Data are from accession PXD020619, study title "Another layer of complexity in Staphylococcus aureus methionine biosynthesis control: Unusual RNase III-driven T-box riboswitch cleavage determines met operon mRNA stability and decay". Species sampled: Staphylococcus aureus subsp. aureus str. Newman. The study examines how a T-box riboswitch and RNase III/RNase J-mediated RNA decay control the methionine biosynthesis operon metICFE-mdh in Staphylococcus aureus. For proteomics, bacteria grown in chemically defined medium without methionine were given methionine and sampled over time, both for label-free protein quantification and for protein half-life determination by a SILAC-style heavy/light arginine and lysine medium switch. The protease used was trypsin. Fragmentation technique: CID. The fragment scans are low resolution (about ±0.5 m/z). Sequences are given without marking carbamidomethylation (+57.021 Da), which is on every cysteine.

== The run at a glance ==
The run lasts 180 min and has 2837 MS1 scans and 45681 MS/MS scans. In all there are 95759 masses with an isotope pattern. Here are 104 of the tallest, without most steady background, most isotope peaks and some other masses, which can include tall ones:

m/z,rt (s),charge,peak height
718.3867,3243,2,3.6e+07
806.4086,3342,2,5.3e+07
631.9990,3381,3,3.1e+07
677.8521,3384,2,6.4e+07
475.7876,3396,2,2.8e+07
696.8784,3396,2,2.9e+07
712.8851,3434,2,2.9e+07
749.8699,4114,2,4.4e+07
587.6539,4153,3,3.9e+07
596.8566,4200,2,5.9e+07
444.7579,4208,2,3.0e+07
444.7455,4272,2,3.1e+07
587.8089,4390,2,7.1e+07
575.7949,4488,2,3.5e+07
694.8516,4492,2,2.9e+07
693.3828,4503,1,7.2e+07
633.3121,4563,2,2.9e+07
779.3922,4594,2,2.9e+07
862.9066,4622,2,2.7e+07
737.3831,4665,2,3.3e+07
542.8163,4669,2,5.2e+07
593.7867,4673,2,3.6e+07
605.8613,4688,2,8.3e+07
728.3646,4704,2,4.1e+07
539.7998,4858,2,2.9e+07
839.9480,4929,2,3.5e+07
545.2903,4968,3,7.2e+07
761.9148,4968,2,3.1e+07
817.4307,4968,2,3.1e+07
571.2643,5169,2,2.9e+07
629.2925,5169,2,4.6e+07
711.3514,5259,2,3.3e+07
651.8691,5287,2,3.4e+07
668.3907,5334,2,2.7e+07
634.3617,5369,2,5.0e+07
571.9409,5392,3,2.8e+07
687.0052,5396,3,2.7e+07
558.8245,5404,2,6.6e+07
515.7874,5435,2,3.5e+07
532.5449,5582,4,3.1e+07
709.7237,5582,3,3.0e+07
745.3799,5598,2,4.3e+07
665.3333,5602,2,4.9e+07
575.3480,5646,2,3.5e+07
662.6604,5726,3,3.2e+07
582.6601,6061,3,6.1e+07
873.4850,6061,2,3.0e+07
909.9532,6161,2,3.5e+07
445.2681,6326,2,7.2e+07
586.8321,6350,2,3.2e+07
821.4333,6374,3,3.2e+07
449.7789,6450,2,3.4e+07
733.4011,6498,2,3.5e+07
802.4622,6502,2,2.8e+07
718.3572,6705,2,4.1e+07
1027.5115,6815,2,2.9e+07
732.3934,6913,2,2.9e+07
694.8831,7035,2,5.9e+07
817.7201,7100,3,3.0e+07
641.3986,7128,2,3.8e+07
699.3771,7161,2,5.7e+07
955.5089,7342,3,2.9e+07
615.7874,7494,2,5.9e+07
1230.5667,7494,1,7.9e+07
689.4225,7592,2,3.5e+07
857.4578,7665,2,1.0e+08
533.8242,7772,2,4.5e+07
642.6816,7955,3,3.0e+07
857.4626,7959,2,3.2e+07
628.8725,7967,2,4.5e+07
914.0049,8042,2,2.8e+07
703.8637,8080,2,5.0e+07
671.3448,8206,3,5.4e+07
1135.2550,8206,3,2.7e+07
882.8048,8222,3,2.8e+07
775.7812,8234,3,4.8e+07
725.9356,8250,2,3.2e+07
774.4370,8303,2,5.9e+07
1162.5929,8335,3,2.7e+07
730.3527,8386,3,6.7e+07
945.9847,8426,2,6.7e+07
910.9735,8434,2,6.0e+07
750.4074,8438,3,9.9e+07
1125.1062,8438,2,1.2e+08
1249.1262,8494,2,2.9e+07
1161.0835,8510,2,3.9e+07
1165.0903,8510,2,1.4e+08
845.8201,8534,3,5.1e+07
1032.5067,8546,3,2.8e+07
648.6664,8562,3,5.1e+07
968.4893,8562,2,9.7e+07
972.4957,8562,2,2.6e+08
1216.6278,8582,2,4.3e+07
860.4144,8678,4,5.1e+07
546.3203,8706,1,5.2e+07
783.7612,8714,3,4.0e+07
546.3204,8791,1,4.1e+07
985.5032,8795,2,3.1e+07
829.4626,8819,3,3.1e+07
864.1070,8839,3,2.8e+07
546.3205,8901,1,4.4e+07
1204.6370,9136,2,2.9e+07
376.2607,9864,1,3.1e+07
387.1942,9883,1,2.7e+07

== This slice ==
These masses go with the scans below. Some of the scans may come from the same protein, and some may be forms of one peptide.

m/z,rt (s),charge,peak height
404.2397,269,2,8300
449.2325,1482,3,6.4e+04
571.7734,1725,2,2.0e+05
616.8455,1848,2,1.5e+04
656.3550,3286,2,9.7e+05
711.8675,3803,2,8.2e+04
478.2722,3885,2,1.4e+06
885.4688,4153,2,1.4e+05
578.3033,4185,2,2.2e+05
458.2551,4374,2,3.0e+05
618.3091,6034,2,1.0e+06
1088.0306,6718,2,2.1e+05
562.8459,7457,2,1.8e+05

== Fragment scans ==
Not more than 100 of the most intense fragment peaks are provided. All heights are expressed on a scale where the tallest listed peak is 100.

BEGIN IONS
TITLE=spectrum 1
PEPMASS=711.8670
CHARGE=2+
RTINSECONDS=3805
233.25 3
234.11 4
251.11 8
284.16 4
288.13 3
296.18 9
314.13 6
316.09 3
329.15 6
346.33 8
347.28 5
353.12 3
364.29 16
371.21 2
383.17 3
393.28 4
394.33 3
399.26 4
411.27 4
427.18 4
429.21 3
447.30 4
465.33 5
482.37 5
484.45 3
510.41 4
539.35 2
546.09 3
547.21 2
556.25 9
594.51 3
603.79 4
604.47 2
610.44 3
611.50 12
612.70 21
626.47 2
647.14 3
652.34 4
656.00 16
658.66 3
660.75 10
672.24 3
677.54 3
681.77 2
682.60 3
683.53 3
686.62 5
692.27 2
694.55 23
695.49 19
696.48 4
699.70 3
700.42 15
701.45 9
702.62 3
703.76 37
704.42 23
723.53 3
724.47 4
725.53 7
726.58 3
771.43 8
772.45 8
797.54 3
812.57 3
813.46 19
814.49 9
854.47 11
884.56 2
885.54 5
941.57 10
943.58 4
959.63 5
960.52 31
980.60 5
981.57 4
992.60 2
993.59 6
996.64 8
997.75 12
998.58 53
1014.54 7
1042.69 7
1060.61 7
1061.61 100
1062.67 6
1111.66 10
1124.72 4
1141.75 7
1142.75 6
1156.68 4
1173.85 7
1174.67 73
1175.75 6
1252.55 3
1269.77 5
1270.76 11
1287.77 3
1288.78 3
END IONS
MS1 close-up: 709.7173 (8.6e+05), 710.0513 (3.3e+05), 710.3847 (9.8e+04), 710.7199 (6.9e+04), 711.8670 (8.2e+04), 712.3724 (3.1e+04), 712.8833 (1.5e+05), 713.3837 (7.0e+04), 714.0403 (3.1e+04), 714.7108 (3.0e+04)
Putative peptide: K(+8)LCEIAPGDFEK(+8) (confidence 20%); alternatively K(+8)LCELAPGDFEK(+8) (confidence 20%)
Leucine and isoleucine cannot be told apart here.
Source protein: (S)-3-amino-2-methylpropionate transaminase (NWMN_2501, A0A0H3KF96), if the peptide is right
Fragment annotation, assuming the first: 284.16 (y_2 +EK(+8)); 700.42 (y_6); 771.43 (y_7 +A); 884.56 (y_8 +I); 539.35 (b_4); 652.34 (b_5 +I); 723.53 (b_6 +A); 992.60 (b_9 +PGD); 233.25 (b_2-17); 393.28 (b_3-17); 1111.66 (a_10); 703.76 (prec-17^2+)

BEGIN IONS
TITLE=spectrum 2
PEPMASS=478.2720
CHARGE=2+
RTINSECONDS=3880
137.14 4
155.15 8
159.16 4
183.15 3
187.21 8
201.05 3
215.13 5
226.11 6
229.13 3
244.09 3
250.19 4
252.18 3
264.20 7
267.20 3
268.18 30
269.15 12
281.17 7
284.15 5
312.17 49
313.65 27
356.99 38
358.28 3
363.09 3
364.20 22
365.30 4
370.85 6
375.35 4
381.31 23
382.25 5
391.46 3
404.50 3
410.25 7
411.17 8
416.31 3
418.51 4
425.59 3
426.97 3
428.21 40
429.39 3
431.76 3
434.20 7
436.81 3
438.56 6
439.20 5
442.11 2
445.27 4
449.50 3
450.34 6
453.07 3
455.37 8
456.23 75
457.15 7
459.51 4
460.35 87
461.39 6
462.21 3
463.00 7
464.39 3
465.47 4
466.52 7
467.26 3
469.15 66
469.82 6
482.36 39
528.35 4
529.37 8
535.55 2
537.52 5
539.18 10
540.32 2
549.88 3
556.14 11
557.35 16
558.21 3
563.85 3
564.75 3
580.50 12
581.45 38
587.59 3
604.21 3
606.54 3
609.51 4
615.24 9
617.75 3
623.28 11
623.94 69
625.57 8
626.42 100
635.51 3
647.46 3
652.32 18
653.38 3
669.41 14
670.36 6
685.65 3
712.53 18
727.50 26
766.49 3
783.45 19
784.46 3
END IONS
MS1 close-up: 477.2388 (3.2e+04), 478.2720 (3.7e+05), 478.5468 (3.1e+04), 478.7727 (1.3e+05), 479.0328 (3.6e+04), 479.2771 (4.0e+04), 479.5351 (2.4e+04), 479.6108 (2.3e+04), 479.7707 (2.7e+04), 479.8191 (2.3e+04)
Putative peptide: ENMVTIIK(+8) (confidence 99%)
Source protein: Accessory gene regulator protein A (agrA, P0A0I7)
Fragment annotation: 155.15 (y_1 +K(+8)); 268.18 (y_2 +I); 381.31 (y_3 +I); 482.36 (y_4 +T); 581.45 (y_5 +V); 712.53 (y_6 +M); 356.99 (y_6^2+); 244.09 (b_2 +EN); 137.14 (y_1-18); 250.19 (y_2-18); 364.20 (y_3-17); 464.39 (y_4-18); 226.11 (b_2-18); 456.23 (b_4-18); 557.35 (b_5-18); 783.45 (b_7-18); 469.15 (prec-18^2+); 365.30 (y_3-17 iso1); 382.25 (y_3 iso1)

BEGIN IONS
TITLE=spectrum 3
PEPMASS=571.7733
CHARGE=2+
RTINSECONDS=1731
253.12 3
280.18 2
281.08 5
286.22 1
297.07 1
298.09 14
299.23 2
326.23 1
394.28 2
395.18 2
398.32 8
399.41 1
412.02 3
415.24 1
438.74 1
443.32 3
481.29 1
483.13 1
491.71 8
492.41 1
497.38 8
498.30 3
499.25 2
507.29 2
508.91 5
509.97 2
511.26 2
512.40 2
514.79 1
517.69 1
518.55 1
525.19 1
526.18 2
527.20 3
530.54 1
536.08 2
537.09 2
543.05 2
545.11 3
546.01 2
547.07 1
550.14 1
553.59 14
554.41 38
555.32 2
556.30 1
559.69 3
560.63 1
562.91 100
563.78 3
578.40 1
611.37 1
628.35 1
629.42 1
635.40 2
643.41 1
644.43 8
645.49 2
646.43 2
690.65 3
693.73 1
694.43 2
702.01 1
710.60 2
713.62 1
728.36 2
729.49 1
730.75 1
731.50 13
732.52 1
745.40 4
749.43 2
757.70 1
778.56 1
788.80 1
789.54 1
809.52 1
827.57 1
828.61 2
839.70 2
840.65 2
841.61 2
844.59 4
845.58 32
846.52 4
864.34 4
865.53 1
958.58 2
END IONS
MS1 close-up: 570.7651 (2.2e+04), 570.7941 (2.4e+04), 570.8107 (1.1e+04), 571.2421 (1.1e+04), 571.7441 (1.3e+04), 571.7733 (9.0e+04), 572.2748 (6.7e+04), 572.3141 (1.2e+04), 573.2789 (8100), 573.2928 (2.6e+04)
Putative peptide: CHNSFVVNR(+10) (confidence 99%)
Source protein: Accessory gene regulator protein A (agrA, P0A0I7)
Fragment annotation: 299.23 (y_2 +NR(+10)); 398.32 (y_3 +V); 497.38 (y_4 +V); 644.43 (y_5 +F); 731.50 (y_6 +S); 845.58 (y_7 +N); 491.71 (y_8^2+ +H); 298.09 (b_2 +CH); 499.25 (b_4 +NS); 745.40 (b_6 +FV); 844.59 (b_7 +V); 394.28 (b_3-18); 728.36 (b_6-17); 562.91 (prec-18^2+); 399.41 (y_3 iso1); 498.30 (y_4 iso1); 645.49 (y_5 iso1); 729.49 (b_6-17 iso1); 732.52 (y_6 iso1); 846.52 (y_7 iso1)

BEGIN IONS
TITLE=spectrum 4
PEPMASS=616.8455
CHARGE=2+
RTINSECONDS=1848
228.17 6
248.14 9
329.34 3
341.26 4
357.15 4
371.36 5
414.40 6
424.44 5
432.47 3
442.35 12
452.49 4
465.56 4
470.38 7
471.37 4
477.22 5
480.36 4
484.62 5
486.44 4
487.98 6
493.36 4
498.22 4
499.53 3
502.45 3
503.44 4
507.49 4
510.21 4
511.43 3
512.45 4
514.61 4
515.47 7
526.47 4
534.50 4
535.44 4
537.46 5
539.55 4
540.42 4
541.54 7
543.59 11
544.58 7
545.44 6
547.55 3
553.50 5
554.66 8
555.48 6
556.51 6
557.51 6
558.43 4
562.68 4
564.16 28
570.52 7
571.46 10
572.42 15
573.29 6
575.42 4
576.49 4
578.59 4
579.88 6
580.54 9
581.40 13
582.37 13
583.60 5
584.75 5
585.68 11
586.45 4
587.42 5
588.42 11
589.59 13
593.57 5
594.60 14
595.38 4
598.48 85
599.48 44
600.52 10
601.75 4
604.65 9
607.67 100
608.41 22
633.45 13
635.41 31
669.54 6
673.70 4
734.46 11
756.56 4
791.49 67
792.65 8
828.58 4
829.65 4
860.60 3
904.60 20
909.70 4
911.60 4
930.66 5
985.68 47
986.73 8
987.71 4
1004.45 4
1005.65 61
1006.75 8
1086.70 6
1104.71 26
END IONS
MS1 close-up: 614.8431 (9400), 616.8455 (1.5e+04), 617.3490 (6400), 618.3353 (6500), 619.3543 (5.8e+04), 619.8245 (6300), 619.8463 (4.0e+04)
Putative peptide: KVTIGVASNDTK (confidence 99%)
Source protein: Lipoprotein (NWMN_0428, A0A0H3K722)
Fragment annotation: 248.14 (y_2 +TK); 635.41 (y_6); 734.46 (y_7 +V); 791.49 (y_8 +G); 904.60 (y_9 +I); 1005.65 (y_10 +T); 1104.71 (y_11 +V); 228.17 (b_2 +KV); 329.34 (b_3 +T); 442.35 (b_4 +I); 499.53 (b_5 +G); 598.48 (b_6 +V); 669.54 (b_7 +A); 756.56 (b_8 +S); 985.68 (b_10 +ND); 424.44 (b_4-18); 580.54 (b_6-18); 581.40 (b_6-17); 414.40 (a_4); 607.67 (prec-18^2+); 599.48 (b_6 iso1); 792.65 (y_8 iso1); 986.73 (b_10 iso1); 1006.75 (y_10 iso1)

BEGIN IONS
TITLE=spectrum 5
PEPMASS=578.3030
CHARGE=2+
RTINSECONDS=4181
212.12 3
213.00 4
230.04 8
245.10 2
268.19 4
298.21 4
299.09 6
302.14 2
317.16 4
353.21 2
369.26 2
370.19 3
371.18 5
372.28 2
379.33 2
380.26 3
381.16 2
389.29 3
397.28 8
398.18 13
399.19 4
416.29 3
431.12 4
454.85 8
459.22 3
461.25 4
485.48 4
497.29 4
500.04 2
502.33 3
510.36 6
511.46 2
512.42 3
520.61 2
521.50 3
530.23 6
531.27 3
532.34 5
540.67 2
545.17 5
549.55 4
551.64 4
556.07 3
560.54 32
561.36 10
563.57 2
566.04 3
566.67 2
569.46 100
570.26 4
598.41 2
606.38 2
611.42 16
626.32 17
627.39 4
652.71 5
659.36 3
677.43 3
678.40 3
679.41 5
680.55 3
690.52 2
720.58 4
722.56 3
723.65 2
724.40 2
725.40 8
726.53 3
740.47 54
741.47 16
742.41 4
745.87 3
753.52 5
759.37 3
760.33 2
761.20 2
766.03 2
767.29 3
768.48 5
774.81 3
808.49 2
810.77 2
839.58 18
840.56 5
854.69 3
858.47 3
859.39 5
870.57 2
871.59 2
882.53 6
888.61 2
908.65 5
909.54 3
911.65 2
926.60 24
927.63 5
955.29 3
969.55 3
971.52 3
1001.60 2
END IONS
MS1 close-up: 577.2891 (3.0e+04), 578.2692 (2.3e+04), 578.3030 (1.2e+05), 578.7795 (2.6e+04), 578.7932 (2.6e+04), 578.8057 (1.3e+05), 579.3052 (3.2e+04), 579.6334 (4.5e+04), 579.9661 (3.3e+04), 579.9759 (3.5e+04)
Putative peptide: DNSVETIELK(+8) (confidence 99%)
Source protein: Accessory gene regulator protein A (agrA, P0A0I7)
Fragment annotation: 268.19 (y_2 +LK(+8)); 397.28 (y_3 +E); 510.36 (y_4 +I); 611.42 (y_5 +T); 740.47 (y_6 +E); 839.58 (y_7 +V); 926.60 (y_8 +S); 230.04 (b_2 +DN); 317.16 (b_3 +S); 416.29 (b_4 +V); 545.17 (b_5 +E); 759.37 (b_7 +TI); 1001.60 (b_9 +EL); 380.26 (y_3-17); 454.85 (y_8-18^2+); 212.12 (b_2-18); 213.00 (b_2-17); 299.09 (b_3-18); 398.18 (b_4-18); 569.46 (prec-18^2+); 511.46 (y_4 iso1); 741.47 (y_6 iso1); 840.56 (y_7 iso1); 927.63 (y_8 iso1)

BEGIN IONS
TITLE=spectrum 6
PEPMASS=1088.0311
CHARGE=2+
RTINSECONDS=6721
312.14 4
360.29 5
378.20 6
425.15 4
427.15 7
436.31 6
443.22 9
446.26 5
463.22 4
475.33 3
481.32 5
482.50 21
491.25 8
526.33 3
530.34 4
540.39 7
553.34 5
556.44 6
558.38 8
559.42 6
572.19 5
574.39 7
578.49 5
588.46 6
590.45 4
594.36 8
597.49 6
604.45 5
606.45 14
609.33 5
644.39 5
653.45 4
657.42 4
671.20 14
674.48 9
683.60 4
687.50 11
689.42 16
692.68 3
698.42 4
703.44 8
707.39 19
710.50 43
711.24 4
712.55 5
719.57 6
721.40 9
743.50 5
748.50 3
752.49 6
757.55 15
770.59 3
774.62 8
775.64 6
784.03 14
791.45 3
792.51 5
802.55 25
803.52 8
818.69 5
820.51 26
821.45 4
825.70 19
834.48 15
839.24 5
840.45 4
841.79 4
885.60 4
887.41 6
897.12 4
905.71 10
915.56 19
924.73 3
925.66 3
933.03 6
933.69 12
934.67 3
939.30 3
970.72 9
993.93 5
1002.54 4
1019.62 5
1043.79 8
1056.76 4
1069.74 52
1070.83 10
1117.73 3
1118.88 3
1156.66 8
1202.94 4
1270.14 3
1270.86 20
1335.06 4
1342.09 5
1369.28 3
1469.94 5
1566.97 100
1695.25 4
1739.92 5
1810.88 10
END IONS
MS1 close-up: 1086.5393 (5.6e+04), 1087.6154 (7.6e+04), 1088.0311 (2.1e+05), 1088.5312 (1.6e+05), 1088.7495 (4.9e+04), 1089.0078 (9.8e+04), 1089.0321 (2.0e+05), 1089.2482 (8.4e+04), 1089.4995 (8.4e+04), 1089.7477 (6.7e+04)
Putative peptide: GMYEQPQANSVEEYLAPLK(+8) (confidence 99%)
Source protein: (S)-3-amino-2-methylpropionate transaminase (NWMN_2501, A0A0H3KF96)
Fragment annotation: 436.31 (y_4); 712.55 (y_6 +YL); 970.72 (y_8 +EE); 1069.74 (y_9 +V); 1156.66 (y_10 +S); 1270.86 (y_11 +N); 1469.94 (y_13 +QA); 1566.97 (y_14 +P); 784.03 (y_14^2+); 481.32 (b_4); 609.33 (b_5 +Q); 834.48 (b_7 +PQ); 1019.62 (b_9 +AN); 1739.92 (b_15); 1810.88 (b_16 +A); 463.22 (b_4-18); 689.42 (b_6-17); 887.41 (b_8-18); 1002.54 (b_9-17); 1070.83 (y_9 iso1)

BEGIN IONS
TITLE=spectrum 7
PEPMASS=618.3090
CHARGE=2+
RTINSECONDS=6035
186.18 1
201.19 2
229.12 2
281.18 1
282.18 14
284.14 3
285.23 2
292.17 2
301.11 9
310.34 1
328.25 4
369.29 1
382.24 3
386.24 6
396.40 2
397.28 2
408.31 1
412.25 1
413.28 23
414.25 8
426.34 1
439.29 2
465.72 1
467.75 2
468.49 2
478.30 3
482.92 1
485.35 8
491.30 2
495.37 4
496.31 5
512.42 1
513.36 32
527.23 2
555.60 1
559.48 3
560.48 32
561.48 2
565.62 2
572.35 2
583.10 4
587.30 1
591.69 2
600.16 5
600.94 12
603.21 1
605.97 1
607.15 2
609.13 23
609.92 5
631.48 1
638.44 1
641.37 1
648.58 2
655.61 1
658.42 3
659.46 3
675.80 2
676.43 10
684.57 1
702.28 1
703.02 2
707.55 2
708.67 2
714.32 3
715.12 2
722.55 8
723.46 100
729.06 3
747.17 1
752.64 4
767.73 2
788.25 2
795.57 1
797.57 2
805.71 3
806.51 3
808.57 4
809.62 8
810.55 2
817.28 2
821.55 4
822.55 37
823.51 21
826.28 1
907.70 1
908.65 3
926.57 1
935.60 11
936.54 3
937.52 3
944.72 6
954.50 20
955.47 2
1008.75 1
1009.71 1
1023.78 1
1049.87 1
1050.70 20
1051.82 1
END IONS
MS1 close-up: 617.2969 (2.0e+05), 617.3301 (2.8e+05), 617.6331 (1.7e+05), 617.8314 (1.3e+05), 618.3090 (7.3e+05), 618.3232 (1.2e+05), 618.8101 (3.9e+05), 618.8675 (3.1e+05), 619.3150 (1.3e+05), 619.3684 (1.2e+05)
Putative peptide: GQDLVYFMPR(+10) (confidence 99%)
Source protein: Bacilliredoxin SAV1428 (SAV1428, Q99U60)
Fragment annotation: 282.18 (y_2 +PR(+10)); 413.28 (y_3 +M); 560.48 (y_4 +F); 723.46 (y_5 +Y); 822.55 (y_6 +V); 935.60 (y_7 +L); 468.49 (y_7^2+); 1050.70 (y_8 +D); 301.11 (b_3 +GQD); 414.25 (b_4 +L); 513.36 (b_5 +V); 676.43 (b_6 +Y); 823.51 (b_7 +F); 954.50 (b_8 +M); 284.14 (b_3-17); 397.28 (b_4-17); 495.37 (b_5-18); 496.31 (b_5-17); 658.42 (b_6-18); 806.51 (b_7-17); 937.52 (b_8-17); 386.24 (a_4); 485.35 (a_5); 609.13 (prec-18^2+); 561.48 (y_4 iso1); 955.47 (b_8 iso1); 1051.82 (y_8 iso1)

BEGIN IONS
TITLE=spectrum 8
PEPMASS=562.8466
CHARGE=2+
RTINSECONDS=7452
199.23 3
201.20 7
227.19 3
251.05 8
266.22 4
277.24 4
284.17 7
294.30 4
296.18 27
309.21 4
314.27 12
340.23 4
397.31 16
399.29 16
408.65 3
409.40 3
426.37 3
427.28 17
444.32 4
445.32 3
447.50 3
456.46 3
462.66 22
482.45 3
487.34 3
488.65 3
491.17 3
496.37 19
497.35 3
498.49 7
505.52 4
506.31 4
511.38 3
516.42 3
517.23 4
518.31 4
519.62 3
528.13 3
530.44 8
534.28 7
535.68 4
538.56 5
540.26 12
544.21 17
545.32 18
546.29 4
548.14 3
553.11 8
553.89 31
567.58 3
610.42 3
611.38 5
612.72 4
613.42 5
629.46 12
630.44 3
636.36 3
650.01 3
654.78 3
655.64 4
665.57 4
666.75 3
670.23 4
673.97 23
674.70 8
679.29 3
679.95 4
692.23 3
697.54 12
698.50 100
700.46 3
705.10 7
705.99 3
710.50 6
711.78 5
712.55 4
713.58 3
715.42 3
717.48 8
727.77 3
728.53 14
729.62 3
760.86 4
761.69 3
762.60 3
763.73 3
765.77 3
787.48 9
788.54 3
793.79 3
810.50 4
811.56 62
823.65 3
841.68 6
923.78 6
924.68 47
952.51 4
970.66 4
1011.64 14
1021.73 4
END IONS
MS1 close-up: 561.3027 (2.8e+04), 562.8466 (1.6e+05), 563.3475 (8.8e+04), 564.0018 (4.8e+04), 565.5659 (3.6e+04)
Putative peptide: LSLLMAVLEK(+8) (confidence 99%)
Source protein: DNA repair protein RadA (radA, A0A0H3K757)
Fragment annotation: 397.31 (y_3 +LEK(+8)); 496.37 (y_4 +V); 698.50 (y_6 +MA); 811.56 (y_7 +L); 924.68 (y_8 +L); 1011.64 (y_9 +S); 201.20 (b_2 +LS); 314.27 (b_3 +L); 427.28 (b_4 +L); 629.46 (b_6 +MA); 728.53 (b_7 +V); 841.68 (b_8 +L); 970.66 (b_9 +E); 266.22 (y_2-18); 296.18 (b_3-18); 409.40 (b_4-18); 611.38 (b_6-18); 710.50 (b_7-18); 823.65 (b_8-18); 399.29 (a_4); 530.44 (a_5); 553.89 (prec-18^2+); 497.35 (y_4 iso1); 630.44 (b_6 iso1); 729.62 (b_7 iso1)

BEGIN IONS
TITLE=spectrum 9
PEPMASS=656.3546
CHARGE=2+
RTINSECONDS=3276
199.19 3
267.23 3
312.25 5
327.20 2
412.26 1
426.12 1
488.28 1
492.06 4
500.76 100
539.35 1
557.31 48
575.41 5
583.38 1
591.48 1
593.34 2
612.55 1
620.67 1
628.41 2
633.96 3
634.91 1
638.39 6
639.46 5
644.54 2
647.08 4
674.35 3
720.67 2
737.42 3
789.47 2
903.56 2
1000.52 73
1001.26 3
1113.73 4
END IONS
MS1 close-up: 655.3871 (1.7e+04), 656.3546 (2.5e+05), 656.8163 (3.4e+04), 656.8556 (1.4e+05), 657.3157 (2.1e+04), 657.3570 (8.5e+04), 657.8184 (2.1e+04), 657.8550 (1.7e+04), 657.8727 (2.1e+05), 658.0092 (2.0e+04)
Putative peptide: VVIPNDVSNQAR (confidence 99%)
Source protein: Lipoprotein (NWMN_0428, A0A0H3K722)
Fragment annotation: 488.28 (y_4); 575.41 (y_5 +S); 674.35 (y_6 +V); 789.47 (y_7 +D); 903.56 (y_8 +N); 1000.52 (y_9 +P); 500.76 (y_9^2+); 1113.73 (y_10 +I); 557.31 (y_10^2+); 199.19 (b_2 +VV); 312.25 (b_3 +I); 638.39 (b_6 +PND); 737.42 (b_7 +V)

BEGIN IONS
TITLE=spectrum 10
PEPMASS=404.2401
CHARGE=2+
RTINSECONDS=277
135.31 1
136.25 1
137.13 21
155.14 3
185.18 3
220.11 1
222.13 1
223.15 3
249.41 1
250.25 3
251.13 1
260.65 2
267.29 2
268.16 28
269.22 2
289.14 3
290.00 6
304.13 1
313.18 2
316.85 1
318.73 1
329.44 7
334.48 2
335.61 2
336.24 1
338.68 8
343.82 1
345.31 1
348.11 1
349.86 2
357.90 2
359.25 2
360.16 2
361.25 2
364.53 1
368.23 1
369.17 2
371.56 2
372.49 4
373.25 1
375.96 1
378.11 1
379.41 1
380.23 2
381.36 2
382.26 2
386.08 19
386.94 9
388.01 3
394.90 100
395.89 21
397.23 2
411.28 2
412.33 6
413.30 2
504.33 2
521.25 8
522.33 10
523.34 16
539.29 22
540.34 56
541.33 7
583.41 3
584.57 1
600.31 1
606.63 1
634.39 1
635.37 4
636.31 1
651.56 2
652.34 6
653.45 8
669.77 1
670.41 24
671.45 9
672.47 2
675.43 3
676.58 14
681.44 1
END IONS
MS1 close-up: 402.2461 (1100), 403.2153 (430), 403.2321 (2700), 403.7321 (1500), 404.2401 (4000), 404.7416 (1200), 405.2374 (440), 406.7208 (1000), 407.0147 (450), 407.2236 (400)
Putative peptide: MK(+8)QSGLK(+8) (confidence 98%)
Source protein: DNA repair protein RadA (radA, A0A0H3K757)
Fragment annotation: 155.14 (y_1 +K(+8)); 412.33 (y_4 +SGL); 540.34 (y_5 +Q); 676.58 (y_6 +K(+8)); 338.68 (y_6^2+); 653.45 (b_6); 137.13 (y_1-18); 635.37 (b_6-18); 268.16 (b_2 or y_2); 522.33 (b_5-18 or y_5-18); 523.34 (y_5-17 or b_5-17); 394.90 (prec-18^2+); 413.30 (y_4 iso1); 541.33 (y_5 iso1); 636.31 (b_6-18 iso1)

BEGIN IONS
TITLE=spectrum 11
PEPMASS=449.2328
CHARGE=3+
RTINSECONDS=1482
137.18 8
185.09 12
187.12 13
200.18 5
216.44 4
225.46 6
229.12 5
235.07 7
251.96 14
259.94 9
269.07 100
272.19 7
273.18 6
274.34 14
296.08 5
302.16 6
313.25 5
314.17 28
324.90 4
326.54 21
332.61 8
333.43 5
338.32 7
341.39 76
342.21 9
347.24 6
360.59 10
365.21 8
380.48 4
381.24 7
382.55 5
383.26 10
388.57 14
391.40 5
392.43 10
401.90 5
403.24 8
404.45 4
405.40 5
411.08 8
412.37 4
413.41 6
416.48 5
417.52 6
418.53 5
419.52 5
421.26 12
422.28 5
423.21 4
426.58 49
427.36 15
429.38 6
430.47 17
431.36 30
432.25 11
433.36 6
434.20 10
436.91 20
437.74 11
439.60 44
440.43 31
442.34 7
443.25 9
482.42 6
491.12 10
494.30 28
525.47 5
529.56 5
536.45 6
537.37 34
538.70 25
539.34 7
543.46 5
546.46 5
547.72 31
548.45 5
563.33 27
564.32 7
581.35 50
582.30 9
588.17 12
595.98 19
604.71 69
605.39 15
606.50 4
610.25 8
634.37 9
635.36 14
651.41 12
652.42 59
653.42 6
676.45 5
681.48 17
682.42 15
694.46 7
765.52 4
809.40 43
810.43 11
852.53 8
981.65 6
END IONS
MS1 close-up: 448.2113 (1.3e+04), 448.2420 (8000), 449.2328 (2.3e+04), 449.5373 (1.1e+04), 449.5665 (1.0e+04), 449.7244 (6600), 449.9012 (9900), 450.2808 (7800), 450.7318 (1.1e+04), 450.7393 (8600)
Putative peptide: HNIESIDSK(+8)ER(+10) (confidence 99%)
Source protein: Accessory gene regulator protein A (agrA, P0A0I7)
Fragment annotation: 185.09 (y_1 +R(+10)); 314.17 (y_2 +E); 537.37 (y_4 +SK(+8)); 652.42 (y_5 +D); 765.52 (y_6 +I); 383.26 (y_6^2+); 852.53 (y_7 +S); 426.58 (y_7^2+); 981.65 (y_8 +E); 547.72 (y_9^2+ +I); 604.71 (y_10^2+ +N); 365.21 (b_3 +HNI); 494.30 (b_4 +E); 694.46 (b_6 +SI); 809.40 (b_7 +D); 405.40 (b_7^2+); 634.37 (y_5-18); 635.36 (y_5-17); 595.98 (y_10-18^2+); 347.24 (b_3-18); 563.33 (b_5-18); 581.35 (b_5 or b_10^2+); 443.25 (prec-18^3+); 653.42 (y_5 iso1); 810.43 (b_7 iso1)

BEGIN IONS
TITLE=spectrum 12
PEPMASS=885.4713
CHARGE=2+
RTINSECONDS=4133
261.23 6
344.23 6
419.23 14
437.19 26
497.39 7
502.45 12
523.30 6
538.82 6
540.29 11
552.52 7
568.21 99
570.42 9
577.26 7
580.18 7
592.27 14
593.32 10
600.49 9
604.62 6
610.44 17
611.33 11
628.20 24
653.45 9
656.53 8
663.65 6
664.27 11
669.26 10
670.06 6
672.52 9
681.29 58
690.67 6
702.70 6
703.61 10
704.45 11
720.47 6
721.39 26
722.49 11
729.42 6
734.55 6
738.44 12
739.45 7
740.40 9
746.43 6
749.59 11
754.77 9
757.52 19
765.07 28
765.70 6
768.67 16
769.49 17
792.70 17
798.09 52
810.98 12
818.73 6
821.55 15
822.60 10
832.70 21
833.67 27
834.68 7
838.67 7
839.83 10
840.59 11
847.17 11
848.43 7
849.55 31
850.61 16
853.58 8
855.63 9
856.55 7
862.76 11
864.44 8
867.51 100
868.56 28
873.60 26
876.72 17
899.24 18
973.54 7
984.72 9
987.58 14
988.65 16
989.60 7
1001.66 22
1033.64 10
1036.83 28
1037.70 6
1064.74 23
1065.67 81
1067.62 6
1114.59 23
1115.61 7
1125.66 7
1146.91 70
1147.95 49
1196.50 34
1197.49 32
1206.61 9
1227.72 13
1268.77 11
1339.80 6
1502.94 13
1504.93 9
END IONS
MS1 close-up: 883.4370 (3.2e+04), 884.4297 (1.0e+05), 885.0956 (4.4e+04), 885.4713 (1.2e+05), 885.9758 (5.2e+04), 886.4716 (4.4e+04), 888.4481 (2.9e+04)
Putative peptide: K(+8)ENYLLQQQDAYIK(+8) (confidence 99%)
Source protein: DNA repair protein RadA (radA, A0A0H3K757)
Fragment annotation: 502.45 (y_4); 873.60 (y_7 +QQD); 1001.66 (y_8 +Q); 1114.59 (y_9 +L); 1227.72 (y_10 +L); 1504.93 (y_12 +NY); 656.53 (b_5); 769.49 (b_6 +L); 1268.77 (b_10); 1339.80 (b_11 +A); 1502.94 (b_12 +Y); 600.49 (y_5-17); 855.63 (y_7-18); 1125.66 (a_9); 876.72 (prec-18^2+); 1115.61 (y_9 iso1)

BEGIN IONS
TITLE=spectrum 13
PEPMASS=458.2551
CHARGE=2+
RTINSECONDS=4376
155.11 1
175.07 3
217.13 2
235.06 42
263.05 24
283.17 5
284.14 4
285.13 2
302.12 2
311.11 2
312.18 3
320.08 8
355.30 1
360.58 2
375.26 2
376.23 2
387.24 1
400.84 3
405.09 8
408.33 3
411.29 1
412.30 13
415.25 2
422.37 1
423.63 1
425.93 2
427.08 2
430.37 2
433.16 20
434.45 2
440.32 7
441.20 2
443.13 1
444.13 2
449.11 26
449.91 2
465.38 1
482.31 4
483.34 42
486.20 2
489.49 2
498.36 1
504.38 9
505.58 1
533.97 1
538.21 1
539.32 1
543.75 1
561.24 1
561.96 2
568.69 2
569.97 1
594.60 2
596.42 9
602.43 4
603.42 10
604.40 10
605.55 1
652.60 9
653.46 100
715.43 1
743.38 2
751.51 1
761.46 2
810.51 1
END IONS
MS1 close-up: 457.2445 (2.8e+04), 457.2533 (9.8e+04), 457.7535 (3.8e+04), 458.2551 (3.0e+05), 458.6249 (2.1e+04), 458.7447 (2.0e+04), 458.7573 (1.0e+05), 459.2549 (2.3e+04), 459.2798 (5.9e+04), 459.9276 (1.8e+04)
Putative peptide: DFGLAGTVK(+8) (confidence 99%)
Source protein: Lipoprotein (NWMN_0428, A0A0H3K722)
Fragment annotation: 412.30 (y_4); 483.34 (y_5 +A); 596.42 (y_6 +L); 653.46 (y_7 +G); 400.84 (y_8^2+ +F); 263.05 (b_2 +DF); 320.08 (b_3 +G); 433.16 (b_4 +L); 504.38 (b_5 +A); 415.25 (b_4-18); 235.06 (a_2); 449.11 (prec-18^2+)

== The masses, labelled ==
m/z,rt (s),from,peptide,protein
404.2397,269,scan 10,MK(+8)QSGLK(+8),radA
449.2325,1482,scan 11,HNIESIDSK(+8)ER(+10),agrA
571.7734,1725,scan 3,CHNSFVVNR(+10),agrA
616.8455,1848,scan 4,KVTIGVASNDTK,Lipoprotein (A0A0H3K722)
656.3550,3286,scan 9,VVIPNDVSNQAR,Lipoprotein (A0A0H3K722)
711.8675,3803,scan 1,K(+8)LCEIAPGDFEK(+8) (only a guess),"(S)-3-amino-2-methylpropionate transaminase (A0A0H3KF96), if the peptide is right"
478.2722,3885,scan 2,ENMVTIIK(+8),agrA
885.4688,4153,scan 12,K(+8)ENYLLQQQDAYIK(+8),radA
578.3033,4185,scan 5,DNSVETIELK(+8),agrA
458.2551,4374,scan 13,DFGLAGTVK(+8),Lipoprotein (A0A0H3K722)
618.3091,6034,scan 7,GQDLVYFMPR(+10),SAV1428
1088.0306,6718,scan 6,GMYEQPQANSVEEYLAPLK(+8),(S)-3-amino-2-methylpropionate transaminase (A0A0H3KF96)
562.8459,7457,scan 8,LSLLMAVLEK(+8),radA

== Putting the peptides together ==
- Scans 2, 3, 5 and 11: 4 peptides of Accessory gene regulator protein A (agrA, P0A0I7). These scans cover residues 14-21, 137-146 and 199-218 of its 238 residues.
- Scans 4, 9 and 13: 3 peptides of Lipoprotein (NWMN_0428, A0A0H3K722). These scans cover residues 25-36, 125-136 and 152-160 of its 280 residues.
- Scans 8, 10 and 12: 3 peptides of DNA repair protein RadA (radA, A0A0H3K757). These scans cover residues 265-271 and 331-354 of its 454 residues.